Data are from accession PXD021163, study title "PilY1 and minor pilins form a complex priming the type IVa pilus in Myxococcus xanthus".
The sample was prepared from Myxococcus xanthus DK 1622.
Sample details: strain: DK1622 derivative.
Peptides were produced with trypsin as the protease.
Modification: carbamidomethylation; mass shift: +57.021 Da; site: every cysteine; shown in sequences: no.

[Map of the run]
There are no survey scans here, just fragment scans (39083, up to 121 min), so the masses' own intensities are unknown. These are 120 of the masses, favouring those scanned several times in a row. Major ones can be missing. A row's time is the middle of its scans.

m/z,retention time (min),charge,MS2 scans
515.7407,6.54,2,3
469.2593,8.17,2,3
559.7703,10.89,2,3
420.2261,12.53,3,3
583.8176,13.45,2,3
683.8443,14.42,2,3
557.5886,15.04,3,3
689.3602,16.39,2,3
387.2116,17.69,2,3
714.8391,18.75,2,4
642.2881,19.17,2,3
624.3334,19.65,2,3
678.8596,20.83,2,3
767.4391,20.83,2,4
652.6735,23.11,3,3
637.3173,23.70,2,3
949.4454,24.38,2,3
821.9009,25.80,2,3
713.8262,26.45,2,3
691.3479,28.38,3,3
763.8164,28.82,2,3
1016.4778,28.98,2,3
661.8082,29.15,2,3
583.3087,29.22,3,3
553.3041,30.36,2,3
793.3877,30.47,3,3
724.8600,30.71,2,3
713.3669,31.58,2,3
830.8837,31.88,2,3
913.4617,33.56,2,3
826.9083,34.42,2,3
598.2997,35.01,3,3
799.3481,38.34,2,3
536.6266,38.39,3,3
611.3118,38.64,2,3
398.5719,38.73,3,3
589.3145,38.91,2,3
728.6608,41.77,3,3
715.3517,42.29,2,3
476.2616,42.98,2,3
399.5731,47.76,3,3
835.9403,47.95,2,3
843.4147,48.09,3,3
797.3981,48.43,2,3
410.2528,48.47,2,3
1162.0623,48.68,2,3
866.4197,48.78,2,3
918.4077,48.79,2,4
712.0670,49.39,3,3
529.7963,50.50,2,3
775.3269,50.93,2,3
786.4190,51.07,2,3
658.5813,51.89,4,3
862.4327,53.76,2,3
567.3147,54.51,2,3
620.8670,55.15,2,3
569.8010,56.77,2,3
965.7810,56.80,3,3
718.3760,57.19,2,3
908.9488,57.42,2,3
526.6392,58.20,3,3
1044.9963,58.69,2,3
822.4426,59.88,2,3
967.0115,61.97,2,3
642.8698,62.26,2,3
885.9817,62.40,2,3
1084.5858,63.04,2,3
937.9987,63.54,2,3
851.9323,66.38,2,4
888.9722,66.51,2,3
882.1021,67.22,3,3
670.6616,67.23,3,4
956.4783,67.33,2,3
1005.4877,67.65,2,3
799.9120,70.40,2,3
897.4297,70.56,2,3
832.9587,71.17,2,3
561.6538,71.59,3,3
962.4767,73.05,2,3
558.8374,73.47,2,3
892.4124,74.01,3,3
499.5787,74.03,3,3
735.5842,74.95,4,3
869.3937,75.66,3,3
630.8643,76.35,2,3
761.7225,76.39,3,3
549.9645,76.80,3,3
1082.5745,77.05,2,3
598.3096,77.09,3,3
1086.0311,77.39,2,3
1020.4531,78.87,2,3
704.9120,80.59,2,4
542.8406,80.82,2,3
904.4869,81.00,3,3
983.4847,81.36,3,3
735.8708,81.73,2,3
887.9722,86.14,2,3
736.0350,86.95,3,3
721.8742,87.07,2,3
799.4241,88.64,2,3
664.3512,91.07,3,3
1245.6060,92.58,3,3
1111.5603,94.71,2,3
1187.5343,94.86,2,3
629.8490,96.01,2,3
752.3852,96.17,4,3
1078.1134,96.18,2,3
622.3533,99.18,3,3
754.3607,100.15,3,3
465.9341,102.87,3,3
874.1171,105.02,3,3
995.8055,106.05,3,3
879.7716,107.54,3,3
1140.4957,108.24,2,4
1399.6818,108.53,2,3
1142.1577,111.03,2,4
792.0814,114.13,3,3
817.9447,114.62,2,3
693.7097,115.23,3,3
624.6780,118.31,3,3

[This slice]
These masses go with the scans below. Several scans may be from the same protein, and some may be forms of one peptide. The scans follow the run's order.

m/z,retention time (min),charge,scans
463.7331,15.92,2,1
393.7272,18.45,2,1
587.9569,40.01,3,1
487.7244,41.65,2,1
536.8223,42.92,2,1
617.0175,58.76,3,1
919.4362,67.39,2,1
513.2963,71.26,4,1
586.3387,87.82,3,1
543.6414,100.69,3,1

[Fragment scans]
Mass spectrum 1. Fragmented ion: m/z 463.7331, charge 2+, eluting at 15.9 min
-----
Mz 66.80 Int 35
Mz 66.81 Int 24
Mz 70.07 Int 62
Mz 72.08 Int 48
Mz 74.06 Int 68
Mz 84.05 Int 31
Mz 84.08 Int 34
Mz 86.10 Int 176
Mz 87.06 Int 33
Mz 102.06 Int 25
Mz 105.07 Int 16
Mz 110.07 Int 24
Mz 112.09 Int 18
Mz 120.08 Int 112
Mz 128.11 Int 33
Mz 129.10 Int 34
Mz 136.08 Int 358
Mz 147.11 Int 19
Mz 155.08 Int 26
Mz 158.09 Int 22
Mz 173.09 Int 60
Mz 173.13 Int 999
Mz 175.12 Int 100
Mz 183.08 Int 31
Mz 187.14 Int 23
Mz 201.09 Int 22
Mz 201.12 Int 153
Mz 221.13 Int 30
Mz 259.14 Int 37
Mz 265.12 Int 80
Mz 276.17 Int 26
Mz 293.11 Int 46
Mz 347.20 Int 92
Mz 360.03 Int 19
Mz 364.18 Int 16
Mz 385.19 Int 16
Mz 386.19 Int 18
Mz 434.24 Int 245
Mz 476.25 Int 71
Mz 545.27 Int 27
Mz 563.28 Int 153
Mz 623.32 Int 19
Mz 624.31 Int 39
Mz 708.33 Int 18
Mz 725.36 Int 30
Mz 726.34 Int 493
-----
Peak labels: immonium T at 74.06 | immonium E-H2O at 84.05 | immonium L/I at 86.10 | immonium E at 102.06 | immonium R-NH3 at 112.09 | immonium Y at 136.08 | internal-AT-H2O at 155.08 | y1-NH3 at 158.09 | internal-AT at 173.09 | a2 at 173.13 | y1 at 175.12 | b2 at 201.12 | y2-NH3 at 259.14 | internal-YE-CO at 265.12 | y2 at 276.17 | internal-YE at 293.11 | y3 at 347.20 | b3 at 364.18 | y4 at 434.24 | y5-H2O at 545.27 | y5 at 563.28 | y6-H2O at 708.33 | y6 at 726.34
Ranking:
1. SIYESATR 0.99
From: diguanylate cyclase (MXAN_5199, Q1D1X1)

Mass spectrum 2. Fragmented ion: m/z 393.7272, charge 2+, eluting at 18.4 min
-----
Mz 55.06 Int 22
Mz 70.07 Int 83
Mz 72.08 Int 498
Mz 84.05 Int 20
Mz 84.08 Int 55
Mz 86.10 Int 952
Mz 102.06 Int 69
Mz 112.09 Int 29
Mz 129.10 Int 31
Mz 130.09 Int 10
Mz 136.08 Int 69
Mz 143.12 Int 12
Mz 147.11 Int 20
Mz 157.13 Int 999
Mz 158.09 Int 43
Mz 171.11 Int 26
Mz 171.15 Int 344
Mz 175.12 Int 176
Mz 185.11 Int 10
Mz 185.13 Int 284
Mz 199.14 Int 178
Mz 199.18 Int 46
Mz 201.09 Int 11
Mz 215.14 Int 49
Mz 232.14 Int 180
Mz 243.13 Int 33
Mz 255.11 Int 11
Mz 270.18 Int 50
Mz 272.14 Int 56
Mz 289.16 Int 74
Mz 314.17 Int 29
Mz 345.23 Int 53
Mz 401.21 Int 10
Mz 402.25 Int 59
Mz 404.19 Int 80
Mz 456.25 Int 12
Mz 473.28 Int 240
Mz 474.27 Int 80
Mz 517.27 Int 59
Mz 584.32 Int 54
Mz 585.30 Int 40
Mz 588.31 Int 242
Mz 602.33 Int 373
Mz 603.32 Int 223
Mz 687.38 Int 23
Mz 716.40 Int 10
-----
Peak labels: immonium V at 72.08 | immonium L/I at 86.10 | immonium R-NH3 at 112.09 | internal-VA-CO at 143.12 | y1-NH3 at 158.09 | internal-VA at 171.11 | a2 at 171.15 | y1 at 175.12 | b2 at 199.14 | y2 at 232.14 | b3 at 270.18 | y4 at 404.19 | y5 at 517.27 | y6 at 588.31 | y7 at 687.38
Ranking:
1. VVALGDGR 0.95
From: diguanylate cyclase (MXAN_5199, Q1D1X1)
Likely interfering peptide: ALEAINR (2+, m/z 393.73): b2 at 185.13 | y2 at 289.16 | b3 at 314.17 | y3 at 402.25 | y4 at 473.28 | y5 at 602.33

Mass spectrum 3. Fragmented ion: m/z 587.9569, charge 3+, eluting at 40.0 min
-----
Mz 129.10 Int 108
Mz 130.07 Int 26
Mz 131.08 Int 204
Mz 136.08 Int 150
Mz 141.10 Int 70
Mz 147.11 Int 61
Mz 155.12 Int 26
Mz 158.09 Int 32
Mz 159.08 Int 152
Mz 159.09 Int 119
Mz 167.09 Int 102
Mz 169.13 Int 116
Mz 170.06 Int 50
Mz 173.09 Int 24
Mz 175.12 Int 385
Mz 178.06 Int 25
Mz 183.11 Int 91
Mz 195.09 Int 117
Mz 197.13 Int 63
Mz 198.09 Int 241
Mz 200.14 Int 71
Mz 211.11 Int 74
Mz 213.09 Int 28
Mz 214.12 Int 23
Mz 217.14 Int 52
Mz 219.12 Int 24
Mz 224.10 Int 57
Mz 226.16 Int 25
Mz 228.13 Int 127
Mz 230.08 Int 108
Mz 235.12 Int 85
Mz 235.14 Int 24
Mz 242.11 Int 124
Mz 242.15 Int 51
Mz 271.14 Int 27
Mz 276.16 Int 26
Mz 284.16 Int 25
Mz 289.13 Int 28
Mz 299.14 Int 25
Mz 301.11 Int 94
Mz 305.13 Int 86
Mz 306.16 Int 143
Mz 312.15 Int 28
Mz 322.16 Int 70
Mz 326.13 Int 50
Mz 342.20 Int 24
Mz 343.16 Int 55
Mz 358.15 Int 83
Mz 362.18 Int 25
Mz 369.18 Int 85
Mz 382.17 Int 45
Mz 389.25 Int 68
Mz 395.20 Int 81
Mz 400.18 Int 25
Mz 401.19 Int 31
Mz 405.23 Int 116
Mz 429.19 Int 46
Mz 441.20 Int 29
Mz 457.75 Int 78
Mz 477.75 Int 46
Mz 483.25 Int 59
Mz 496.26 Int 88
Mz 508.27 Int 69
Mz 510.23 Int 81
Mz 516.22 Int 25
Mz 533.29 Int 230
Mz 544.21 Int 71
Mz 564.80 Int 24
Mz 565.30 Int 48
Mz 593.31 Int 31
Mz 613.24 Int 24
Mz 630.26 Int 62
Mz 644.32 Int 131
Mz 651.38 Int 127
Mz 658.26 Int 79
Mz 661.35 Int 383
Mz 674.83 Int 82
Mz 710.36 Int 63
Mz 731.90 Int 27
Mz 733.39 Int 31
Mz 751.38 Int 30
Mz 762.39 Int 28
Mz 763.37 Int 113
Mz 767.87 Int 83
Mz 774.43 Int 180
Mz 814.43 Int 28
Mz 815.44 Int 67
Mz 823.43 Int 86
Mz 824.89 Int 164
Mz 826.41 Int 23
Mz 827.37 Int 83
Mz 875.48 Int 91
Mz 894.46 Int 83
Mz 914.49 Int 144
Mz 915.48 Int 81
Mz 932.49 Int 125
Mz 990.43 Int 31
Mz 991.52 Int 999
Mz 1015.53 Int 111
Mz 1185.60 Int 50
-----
Peak labels: immonium Y at 136.08 | y1-NH3 at 158.09 | y1 at 175.12 | a2 at 200.14 | b2-NH3 at 211.11 | b2 at 228.13 | y2 at 276.16 | internal-NDA at 301.11 | b3-NH3 at 326.13 | b3 at 343.16 | internal-YGH at 358.15 | y3 at 389.25 | internal-AYGH at 429.19 | y9 2+ at 496.26 | y10 2+ at 564.80 | y11 2+ at 593.31 | y5 at 651.38 | y12 2+ at 674.83 | y13 2+ at 710.36 | y14 2+ at 767.87 | y7 at 823.43 | y15 2+ at 824.89 | y8 at 894.46 | y9 at 991.52 | y11 at 1185.60
Ranking:
1. INDAYGHPAGDYVLTR 0.99
From: diguanylate cyclase (MXAN_5199, Q1D1X1)

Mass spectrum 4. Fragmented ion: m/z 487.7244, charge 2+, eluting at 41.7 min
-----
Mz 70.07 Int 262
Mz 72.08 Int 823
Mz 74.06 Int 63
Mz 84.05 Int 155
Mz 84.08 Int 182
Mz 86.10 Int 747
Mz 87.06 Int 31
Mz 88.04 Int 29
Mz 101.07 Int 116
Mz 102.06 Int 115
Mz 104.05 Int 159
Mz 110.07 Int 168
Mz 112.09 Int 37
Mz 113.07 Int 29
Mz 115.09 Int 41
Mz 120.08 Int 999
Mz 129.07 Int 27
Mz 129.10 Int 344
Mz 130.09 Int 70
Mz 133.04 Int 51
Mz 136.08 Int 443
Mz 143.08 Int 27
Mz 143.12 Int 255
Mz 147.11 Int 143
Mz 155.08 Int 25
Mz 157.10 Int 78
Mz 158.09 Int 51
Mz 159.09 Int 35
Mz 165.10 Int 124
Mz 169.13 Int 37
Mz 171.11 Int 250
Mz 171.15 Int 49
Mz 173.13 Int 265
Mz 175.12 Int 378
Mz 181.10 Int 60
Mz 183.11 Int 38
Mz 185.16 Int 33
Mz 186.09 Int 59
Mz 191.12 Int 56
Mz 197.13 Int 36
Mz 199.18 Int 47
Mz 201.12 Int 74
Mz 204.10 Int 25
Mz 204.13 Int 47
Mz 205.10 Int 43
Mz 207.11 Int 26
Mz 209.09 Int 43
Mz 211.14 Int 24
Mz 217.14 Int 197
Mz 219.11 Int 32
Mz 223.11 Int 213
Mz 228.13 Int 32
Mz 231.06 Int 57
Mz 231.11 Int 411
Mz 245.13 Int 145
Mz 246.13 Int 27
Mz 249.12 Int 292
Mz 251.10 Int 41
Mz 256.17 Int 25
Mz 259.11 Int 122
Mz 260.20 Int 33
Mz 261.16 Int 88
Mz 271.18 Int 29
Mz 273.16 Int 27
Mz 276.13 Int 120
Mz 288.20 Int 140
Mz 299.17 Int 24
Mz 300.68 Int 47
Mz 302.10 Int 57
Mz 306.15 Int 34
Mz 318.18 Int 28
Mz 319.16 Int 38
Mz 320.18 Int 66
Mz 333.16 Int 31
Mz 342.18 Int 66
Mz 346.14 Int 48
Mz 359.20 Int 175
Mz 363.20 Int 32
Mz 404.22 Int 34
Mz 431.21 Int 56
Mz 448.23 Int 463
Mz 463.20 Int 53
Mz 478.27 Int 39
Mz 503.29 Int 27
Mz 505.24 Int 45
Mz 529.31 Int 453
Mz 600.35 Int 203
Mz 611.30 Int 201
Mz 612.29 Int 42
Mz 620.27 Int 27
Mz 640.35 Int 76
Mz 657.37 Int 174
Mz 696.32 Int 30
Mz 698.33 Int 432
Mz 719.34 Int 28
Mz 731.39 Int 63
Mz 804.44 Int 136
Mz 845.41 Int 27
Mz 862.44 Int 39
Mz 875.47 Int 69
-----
Peak labels: immonium E-H2O at 84.05 | immonium L/I at 86.10 | a1 at 102.06 | immonium R-NH3 at 112.09 | immonium F at 120.08 | immonium C(cam) at 133.04 | immonium Y at 136.08 | y1-NH3 at 158.09 | y1 at 175.12 | a2 at 249.12 | b2-H2O at 259.11 | y2-NH3 at 271.18 | y2 at 288.20 | y4 2+ at 306.15 | b3-H2O at 346.14 | y3-NH3 at 431.21 | y3 at 448.23 | y4 at 611.30 | y5 at 698.33
Ranking:
1. EFSYCLR 0.99
From: diguanylate cyclase (MXAN_5199, Q1D1X1)
Likely interfering peptide: VAFQGLPSR (2+, m/z 487.78): b2 at 171.11 | b3 at 318.18 | y3 at 359.20 | y5 at 529.31 | y6 at 657.37 | y7 at 804.44 | y8 at 875.47

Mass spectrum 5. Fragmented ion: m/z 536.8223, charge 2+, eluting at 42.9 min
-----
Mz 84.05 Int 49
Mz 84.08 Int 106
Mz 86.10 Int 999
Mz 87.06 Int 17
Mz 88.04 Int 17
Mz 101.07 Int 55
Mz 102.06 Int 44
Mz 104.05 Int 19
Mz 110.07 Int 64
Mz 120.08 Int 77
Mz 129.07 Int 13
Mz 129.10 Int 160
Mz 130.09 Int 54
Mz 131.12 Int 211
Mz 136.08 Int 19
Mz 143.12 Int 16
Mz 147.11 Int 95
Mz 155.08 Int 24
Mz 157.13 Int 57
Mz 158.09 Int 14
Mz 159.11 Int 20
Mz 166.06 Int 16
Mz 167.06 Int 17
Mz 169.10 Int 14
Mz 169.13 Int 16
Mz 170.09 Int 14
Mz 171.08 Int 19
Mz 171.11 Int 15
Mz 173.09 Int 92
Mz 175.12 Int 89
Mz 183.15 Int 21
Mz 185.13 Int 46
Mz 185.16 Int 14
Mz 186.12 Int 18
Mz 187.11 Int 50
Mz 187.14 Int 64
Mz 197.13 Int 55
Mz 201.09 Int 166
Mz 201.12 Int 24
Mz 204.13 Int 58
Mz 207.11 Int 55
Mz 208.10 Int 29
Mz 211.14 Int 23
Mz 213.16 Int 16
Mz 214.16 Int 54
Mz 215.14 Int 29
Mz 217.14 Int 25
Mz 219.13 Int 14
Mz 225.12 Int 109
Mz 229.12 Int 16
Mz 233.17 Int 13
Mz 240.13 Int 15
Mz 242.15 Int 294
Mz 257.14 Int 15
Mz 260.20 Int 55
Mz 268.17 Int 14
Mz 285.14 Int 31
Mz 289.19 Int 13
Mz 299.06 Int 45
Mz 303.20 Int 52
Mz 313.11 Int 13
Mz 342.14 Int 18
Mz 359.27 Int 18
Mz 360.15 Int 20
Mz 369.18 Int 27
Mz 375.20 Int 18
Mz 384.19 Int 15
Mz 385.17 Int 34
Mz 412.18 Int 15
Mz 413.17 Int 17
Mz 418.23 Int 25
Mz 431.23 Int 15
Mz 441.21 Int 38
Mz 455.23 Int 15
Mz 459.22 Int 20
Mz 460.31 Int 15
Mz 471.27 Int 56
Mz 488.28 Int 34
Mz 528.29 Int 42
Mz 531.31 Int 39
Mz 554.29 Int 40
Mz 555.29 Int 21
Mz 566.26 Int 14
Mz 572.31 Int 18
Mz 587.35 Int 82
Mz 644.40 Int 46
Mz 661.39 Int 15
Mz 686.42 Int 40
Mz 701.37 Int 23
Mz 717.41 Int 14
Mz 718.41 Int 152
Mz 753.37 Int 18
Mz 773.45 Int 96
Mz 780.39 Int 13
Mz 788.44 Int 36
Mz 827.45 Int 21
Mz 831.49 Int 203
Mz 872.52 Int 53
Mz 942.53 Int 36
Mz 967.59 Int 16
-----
Peak labels: immonium Q-NH3 at 84.05 | immonium K-NH3 at 84.08 | immonium L/I at 86.10 | immonium N at 87.06 | immonium Q at 101.07 | y1-H2O at 129.10 | y1-NH3 at 130.09 | internal-IG-CO at 143.12 | y1 at 147.11 | internal-IG at 171.11 | internal-VL-CO at 185.16 | internal-TV at 201.12 | internal-VL at 213.16 | a2 at 214.16 | b2-NH3 at 225.12 | b2 at 242.15 | y2 at 260.20 | y3 at 359.27 | internal-GSNT at 360.15 | y4 at 460.31 | y9-H2O 2+ at 471.27 | y6 at 661.39 | y7 at 718.41 | y8 at 831.49 | y9-NH3 at 942.53
Ranking:
1. IQIGSNTVLK 0.99
From: diguanylate cyclase (MXAN_5199, Q1D1X1)

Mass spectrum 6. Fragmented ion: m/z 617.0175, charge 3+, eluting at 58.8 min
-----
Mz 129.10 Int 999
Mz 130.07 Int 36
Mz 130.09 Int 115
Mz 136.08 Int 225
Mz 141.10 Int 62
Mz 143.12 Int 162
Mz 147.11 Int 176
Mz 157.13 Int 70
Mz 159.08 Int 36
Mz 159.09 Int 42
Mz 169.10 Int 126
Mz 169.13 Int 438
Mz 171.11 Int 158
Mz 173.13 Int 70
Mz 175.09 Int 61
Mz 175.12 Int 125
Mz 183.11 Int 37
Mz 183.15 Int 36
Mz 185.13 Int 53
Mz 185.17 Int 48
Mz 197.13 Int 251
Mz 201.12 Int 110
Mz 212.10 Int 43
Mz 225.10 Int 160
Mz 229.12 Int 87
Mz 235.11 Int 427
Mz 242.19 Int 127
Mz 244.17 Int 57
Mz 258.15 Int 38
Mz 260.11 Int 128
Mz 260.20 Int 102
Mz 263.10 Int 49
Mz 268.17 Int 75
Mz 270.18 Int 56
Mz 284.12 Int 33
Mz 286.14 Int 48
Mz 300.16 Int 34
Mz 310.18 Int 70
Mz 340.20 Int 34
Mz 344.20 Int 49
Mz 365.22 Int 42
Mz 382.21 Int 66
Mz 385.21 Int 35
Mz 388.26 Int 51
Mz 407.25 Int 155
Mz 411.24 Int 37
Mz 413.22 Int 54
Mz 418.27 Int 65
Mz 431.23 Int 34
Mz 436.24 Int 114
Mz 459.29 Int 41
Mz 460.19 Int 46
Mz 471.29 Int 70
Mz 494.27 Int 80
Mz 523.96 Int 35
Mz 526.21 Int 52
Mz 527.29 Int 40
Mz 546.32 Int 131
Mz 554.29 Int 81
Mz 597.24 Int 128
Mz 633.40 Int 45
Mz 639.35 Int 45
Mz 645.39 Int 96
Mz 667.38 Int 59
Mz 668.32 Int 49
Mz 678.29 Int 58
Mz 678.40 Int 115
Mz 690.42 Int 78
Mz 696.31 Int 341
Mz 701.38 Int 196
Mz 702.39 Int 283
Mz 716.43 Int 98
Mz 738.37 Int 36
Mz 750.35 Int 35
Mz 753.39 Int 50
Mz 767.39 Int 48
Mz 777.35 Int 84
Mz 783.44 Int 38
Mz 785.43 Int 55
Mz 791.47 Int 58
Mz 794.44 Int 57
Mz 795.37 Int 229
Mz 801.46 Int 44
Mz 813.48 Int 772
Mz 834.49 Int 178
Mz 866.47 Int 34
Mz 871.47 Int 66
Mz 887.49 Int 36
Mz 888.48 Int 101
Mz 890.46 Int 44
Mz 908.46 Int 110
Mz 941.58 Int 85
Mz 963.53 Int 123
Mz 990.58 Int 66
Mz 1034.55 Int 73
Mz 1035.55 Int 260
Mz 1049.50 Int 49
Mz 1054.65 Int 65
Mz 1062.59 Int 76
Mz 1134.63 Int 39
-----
Peak labels: y1-H2O at 129.10 | y1-NH3 at 130.09 | y1 at 147.11 | immonium W at 159.09 | b2 at 225.10 | y2-H2O at 242.19 | internal-AVS at 258.15 | y2 at 260.20 | internal-PAV at 268.17 | internal-AVV at 270.18 | internal-DAV at 286.14 | internal-DAVV at 385.21 | y4 at 388.26 | y9 2+ at 407.25 | y5 at 459.29 | internal-SWDA at 460.19 | y10 2+ at 471.29 | b4 at 526.21 | y6 at 546.32 | b5 at 597.24 | y7 at 645.39 | a6 at 668.32 | b6 at 696.31 | y8 at 716.43 | y9 at 813.48 | b8-H2O at 890.46 | b8 at 908.46 | y10 at 941.58 | y11 at 1054.65
Ranking:
1. HSWDAVVLKPAVSAGALK 0.99
From: ATP-grasp domain-containing protein (MXAN_0885, Q1DDX7)

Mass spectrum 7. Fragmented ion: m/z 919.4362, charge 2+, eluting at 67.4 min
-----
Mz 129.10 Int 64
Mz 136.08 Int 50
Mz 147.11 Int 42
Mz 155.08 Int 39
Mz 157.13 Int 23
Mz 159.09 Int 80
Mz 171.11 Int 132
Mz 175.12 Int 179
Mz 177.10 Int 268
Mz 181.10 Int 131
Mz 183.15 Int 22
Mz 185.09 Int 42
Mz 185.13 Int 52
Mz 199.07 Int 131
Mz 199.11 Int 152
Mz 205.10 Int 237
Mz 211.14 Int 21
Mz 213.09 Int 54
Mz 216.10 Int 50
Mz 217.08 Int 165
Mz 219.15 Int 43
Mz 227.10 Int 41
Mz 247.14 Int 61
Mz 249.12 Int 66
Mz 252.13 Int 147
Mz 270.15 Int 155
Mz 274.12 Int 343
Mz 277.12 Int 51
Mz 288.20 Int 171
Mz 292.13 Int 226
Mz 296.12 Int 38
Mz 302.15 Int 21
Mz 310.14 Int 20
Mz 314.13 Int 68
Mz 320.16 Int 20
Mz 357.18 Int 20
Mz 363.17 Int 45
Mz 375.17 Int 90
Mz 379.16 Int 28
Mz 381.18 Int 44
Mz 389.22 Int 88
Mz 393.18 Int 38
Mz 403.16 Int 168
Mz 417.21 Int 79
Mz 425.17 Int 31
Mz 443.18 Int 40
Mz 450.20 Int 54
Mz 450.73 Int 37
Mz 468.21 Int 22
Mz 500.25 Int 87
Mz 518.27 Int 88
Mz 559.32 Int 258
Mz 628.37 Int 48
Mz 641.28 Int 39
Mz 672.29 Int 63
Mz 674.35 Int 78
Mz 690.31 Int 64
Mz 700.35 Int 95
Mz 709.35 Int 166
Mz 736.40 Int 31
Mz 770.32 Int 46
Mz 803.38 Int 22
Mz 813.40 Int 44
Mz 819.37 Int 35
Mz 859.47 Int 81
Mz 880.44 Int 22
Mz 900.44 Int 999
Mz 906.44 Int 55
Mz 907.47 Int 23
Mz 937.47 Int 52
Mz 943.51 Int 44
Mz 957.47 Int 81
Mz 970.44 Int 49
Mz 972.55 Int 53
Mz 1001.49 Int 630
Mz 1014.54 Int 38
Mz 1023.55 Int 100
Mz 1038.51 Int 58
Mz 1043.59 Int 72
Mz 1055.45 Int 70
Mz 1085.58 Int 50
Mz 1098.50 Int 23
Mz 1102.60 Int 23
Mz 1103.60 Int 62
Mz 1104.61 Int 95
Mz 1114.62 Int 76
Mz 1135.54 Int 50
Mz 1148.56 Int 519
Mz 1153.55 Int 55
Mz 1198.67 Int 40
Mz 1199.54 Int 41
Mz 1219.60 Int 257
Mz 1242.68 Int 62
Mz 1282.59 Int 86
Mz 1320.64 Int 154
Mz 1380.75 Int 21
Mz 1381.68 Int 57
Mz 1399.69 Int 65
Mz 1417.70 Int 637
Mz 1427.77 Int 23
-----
Peak labels: internal-PT-CO at 171.11 | y1 at 175.12 | a2 at 177.10 | internal-PT-H2O at 181.10 | internal-SE-H2O at 199.07 | internal-PT at 199.11 | b2 at 205.10 | internal-SE at 217.08 | internal-EP at 227.10 | internal-FT at 249.12 | internal-PTA-H2O at 252.13 | internal-PTA at 270.15 | b3-H2O at 274.12 | y2 at 288.20 | b3 at 292.13 | internal-SEP-H2O at 296.12 | internal-TAF-H2O at 302.15 | internal-SEP at 314.13 | internal-TAF at 320.16 | b4-H2O at 403.16 | y8 2+ at 450.73 | y5 at 559.32 | b7-H2O at 672.29 | y6 at 674.35 | b7 at 690.31 | y13-H2O 2+ at 700.35 | y13 2+ at 709.35 | b8-H2O at 819.37 | y8 at 900.44 | y9 at 1001.49 | y10 at 1148.56 | y11 at 1219.60 | y12 at 1320.64 | y13-H2O at 1399.69 | y13 at 1417.70
Ranking:
1. GFSEPTAFTPEDAAELR 0.99
From: ATP-grasp domain-containing protein (MXAN_0885, Q1DDX7)

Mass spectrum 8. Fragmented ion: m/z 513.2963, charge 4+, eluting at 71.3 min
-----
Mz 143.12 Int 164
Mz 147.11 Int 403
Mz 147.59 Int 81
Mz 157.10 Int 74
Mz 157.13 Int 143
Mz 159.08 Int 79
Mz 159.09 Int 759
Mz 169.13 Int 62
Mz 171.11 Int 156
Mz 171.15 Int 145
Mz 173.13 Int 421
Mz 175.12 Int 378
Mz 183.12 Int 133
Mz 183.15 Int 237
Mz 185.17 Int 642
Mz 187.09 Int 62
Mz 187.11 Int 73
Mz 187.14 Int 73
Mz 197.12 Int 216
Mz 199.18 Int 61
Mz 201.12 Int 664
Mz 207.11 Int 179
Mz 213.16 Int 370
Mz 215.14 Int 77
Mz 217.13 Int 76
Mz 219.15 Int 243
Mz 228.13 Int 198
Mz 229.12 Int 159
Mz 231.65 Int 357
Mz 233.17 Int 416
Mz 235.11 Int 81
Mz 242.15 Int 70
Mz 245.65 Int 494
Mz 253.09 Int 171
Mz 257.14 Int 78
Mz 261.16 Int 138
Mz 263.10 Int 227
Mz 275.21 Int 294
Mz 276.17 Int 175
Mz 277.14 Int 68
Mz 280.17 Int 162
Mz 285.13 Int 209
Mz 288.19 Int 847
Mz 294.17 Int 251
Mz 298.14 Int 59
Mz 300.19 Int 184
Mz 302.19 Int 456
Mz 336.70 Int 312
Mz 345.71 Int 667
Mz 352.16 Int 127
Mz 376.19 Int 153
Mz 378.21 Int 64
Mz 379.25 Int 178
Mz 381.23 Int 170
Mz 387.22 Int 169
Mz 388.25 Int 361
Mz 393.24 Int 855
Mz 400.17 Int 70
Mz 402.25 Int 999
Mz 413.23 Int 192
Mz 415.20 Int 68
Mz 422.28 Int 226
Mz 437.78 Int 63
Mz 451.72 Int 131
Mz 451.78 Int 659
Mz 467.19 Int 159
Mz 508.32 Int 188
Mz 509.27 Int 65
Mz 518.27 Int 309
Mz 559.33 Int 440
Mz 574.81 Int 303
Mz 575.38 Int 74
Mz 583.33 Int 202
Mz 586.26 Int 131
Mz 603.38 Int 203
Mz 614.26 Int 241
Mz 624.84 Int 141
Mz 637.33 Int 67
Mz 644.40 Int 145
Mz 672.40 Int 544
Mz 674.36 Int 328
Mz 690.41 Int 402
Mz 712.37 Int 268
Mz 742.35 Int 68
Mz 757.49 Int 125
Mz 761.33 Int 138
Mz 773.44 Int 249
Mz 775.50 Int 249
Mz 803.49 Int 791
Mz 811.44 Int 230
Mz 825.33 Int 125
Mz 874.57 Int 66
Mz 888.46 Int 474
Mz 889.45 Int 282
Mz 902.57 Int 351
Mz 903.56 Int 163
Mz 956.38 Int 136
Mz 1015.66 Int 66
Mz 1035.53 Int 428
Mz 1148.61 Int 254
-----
Peak labels: y1 at 147.11 | b2 2+ at 147.59 | internal-LS-CO at 173.13 | internal-LV-CO at 185.17 | b3 2+ at 197.12 | internal-LS at 201.12 | internal-LV at 213.16 | internal-LF-CO at 233.17 | internal-FD-CO at 235.11 | b4 2+ at 245.65 | internal-DH at 253.09 | internal-HF-CO at 257.14 | internal-LF at 261.16 | internal-FD at 263.10 | y2 at 275.21 | internal-FK at 276.17 | b2-NH3 at 277.14 | y4 2+ at 280.17 | internal-HF at 285.13 | b2 at 294.17 | internal-SLV at 300.19 | b5 2+ at 302.19 | b6-H2O 2+ at 336.70 | b6 2+ at 345.71 | internal-VDH at 352.16 | internal-LFD at 376.19 | y6-H2O 2+ at 378.21 | y6 2+ at 387.22 | b3 at 393.24 | internal-DHF at 400.17 | b7 2+ at 402.25 | internal-HFK at 413.23 | y3 at 422.28 | b8 2+ at 451.78 | b9 2+ at 508.32 | y8-H2O 2+ at 509.27 | y8 2+ at 518.27 | y4 at 559.33 | y9 2+ at 574.81 | b5 at 603.38 | b6-H2O at 672.40 | y5 at 674.36 | b6 at 690.41 | y6 at 773.44 | a7 at 775.50 | b7 at 803.49 | y7 at 888.46 | y8 at 1035.53 | y9 at 1148.61
Ranking:
1. HRVPLSLVLFDVDHFKK 0.99
From: diguanylate cyclase (MXAN_5199, Q1D1X1)

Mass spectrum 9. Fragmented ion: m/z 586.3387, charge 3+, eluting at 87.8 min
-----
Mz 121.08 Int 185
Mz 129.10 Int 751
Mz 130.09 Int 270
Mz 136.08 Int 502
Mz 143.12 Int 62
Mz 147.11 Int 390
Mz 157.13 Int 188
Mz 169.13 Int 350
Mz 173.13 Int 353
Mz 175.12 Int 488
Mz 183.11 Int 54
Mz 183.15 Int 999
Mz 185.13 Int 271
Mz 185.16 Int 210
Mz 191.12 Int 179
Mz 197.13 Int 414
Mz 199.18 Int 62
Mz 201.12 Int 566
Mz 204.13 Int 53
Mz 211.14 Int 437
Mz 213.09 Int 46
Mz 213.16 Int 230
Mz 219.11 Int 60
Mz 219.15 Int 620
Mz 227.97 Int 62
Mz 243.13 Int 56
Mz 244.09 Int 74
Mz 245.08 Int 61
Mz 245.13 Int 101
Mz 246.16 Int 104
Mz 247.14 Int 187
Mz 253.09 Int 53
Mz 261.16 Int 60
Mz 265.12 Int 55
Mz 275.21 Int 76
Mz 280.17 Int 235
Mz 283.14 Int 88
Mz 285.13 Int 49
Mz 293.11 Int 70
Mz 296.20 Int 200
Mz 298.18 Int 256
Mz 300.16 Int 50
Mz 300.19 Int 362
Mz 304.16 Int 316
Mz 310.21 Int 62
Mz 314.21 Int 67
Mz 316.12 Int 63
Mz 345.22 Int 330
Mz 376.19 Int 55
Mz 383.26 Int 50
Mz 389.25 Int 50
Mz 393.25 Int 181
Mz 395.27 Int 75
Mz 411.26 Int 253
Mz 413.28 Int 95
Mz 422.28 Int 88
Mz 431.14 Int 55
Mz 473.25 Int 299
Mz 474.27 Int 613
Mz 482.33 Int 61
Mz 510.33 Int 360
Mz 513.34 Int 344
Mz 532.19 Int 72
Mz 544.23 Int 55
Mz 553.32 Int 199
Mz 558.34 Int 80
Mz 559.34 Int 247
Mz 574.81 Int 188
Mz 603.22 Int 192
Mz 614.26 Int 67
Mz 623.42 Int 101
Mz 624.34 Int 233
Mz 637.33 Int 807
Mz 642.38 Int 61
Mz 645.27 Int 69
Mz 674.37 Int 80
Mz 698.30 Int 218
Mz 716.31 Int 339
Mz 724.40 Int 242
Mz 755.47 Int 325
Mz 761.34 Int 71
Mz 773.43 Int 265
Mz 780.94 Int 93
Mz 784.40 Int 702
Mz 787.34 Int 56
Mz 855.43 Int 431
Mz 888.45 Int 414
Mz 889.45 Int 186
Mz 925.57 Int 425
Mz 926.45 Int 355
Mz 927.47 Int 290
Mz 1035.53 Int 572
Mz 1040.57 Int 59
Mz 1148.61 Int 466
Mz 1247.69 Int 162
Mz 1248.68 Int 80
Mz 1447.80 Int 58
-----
Relative to scan 8, the neutral mass is about 293.16 Da lighter. Recurring here: scan 8's y4, y4 2+, y5, y6, y7, y8, y9 and y9 2+. Moved by the same mass: that scan's b5 to 310.21 (b3 here), b7 to 510.33 (b5 here).
Peak labels: y1-H2O at 129.10 | y1-NH3 at 130.09 | y1 at 147.11 | a2 at 169.13 | b2 at 197.13 | y2 at 275.21 | y4 2+ at 280.17 | internal-LSL-H2O at 296.20 | internal-PLS at 298.18 | internal-SLV at 300.19 | b3 at 310.21 | internal-LSL at 314.21 | internal-LFD at 376.19 | internal-PLSL at 411.26 | internal-LSLV at 413.28 | y3 at 422.28 | a5 at 482.33 | b5 at 510.33 | y14 3+ at 553.32 | y4 at 559.34 | y9 2+ at 574.81 | internal-PLSLVL at 623.42 | y10 2+ at 624.34 | y5 at 674.37 | y12 2+ at 724.40 | y6 at 773.43 | y13 2+ at 780.94 | y7 at 888.45 | y8 at 1035.53 | y9 at 1148.61 | y10 at 1247.69 | y12 at 1447.80
Ranking:
1. VPLSLVLFDVDHFKK 0.99
From: diguanylate cyclase (MXAN_5199, Q1D1X1)
Likely interfering peptide: IATDDEALAAFYEVAR (3+, m/z 585.63): y1 at 175.12 | b2 at 185.13 | y2 at 246.16 | y3 at 345.22 | y4 at 474.27 | y5 at 637.33 | b7 at 716.31 | y6 at 784.40 | y7 at 855.43

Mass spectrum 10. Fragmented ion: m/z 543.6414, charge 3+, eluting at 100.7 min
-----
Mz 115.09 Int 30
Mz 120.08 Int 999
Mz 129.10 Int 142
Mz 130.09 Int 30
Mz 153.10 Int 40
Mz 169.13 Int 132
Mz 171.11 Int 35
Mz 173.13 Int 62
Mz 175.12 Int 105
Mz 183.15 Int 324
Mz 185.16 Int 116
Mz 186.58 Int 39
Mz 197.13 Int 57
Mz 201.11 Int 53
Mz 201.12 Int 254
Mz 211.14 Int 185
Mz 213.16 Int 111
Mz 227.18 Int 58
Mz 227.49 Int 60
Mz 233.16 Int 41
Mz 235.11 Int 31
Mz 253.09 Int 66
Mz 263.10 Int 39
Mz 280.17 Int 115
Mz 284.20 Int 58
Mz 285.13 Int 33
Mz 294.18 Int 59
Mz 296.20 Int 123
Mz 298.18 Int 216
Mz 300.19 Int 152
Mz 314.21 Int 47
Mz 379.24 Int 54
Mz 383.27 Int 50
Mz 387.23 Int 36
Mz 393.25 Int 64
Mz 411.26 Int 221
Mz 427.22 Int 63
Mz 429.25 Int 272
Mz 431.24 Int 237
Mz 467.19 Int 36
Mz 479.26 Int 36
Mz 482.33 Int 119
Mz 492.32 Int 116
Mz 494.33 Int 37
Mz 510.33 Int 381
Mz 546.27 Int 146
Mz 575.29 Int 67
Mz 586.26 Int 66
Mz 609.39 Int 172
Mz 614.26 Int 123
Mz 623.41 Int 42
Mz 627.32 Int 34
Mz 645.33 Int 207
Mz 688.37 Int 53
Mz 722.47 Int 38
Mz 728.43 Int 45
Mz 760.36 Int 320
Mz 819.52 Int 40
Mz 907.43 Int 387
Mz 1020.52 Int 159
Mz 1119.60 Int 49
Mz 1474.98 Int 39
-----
Compared with scan 9, this peptide measures about 128.09 Da lighter. Recurring here: that scan's b2 and b5. Moved by the same mass: scan 9's y3 to 294.18 (y2 here), y4 to 431.24 (y3 here), y5 to 546.27 (y4 here), y6 to 645.33 (y5 here), y7 to 760.36 (y6 here).
Peak labels: immonium F at 120.08 | y1-H2O at 129.10 | y1-NH3 at 130.09 | a2 at 169.13 | internal-LS-CO at 173.13 | internal-PL-CO at 183.15 | internal-LV-CO at 185.16 | b2 at 197.13 | internal-LS at 201.12 | internal-PL at 211.14 | internal-LV at 213.16 | internal-FD-CO at 235.11 | internal-DH at 253.09 | internal-FD at 263.10 | internal-PLS-H2O at 280.17 | internal-HF at 285.13 | y2 at 294.18 | internal-LSL-H2O at 296.20 | internal-PLS at 298.18 | internal-SLV at 300.19 | internal-LSL at 314.21 | b4-H2O at 379.24 | internal-PLSL at 411.26 | y3 at 431.24 | internal-DVDH at 467.19 | a5 at 482.33 | b5-H2O at 492.32 | b5 at 510.33 | y4 at 546.27 | b6 at 609.39 | internal-PLSLVL at 623.41 | y5-H2O at 627.32 | y5 at 645.33 | b7 at 722.47 | y6 at 760.36 | y7 at 907.43 | y8 at 1020.52 | y9 at 1119.60
Ranking:
1. VPLSLVLFDVDHFK 0.99
From: diguanylate cyclase (MXAN_5199, Q1D1X1)

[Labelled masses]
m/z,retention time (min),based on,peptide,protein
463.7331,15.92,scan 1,SIYESATR,diguanylate cyclase (Q1D1X1)
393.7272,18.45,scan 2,VVALGDGR,diguanylate cyclase (Q1D1X1)
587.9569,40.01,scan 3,INDAYGHPAGDYVLTR,diguanylate cyclase (Q1D1X1)
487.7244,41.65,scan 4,EFSYCLR,diguanylate cyclase (Q1D1X1)
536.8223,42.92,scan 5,IQIGSNTVLK,diguanylate cyclase (Q1D1X1)
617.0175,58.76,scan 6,HSWDAVVLKPAVSAGALK,ATP-grasp domain-containing protein (Q1DDX7)
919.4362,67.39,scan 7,GFSEPTAFTPEDAAELR,ATP-grasp domain-containing protein (Q1DDX7)
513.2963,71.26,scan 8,HRVPLSLVLFDVDHFKK,diguanylate cyclase (Q1D1X1)
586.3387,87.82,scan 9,VPLSLVLFDVDHFKK,diguanylate cyclase (Q1D1X1)
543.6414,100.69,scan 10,VPLSLVLFDVDHFK,diguanylate cyclase (Q1D1X1)

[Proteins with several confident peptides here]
- Scans 1, 2, 3, 4, 5, 8, 9 and 10: 8 peptides of diguanylate cyclase (MXAN_5199, Q1D1X1). These scans cover residues 75-82, 112-121, 135-142 and 161-200 of its 307 residues.
- Scans 6 and 7: 2 peptides of ATP-grasp domain-containing protein (MXAN_0885, Q1DDX7). These scans cover residues 152-169 and 234-250 of its 310 residues.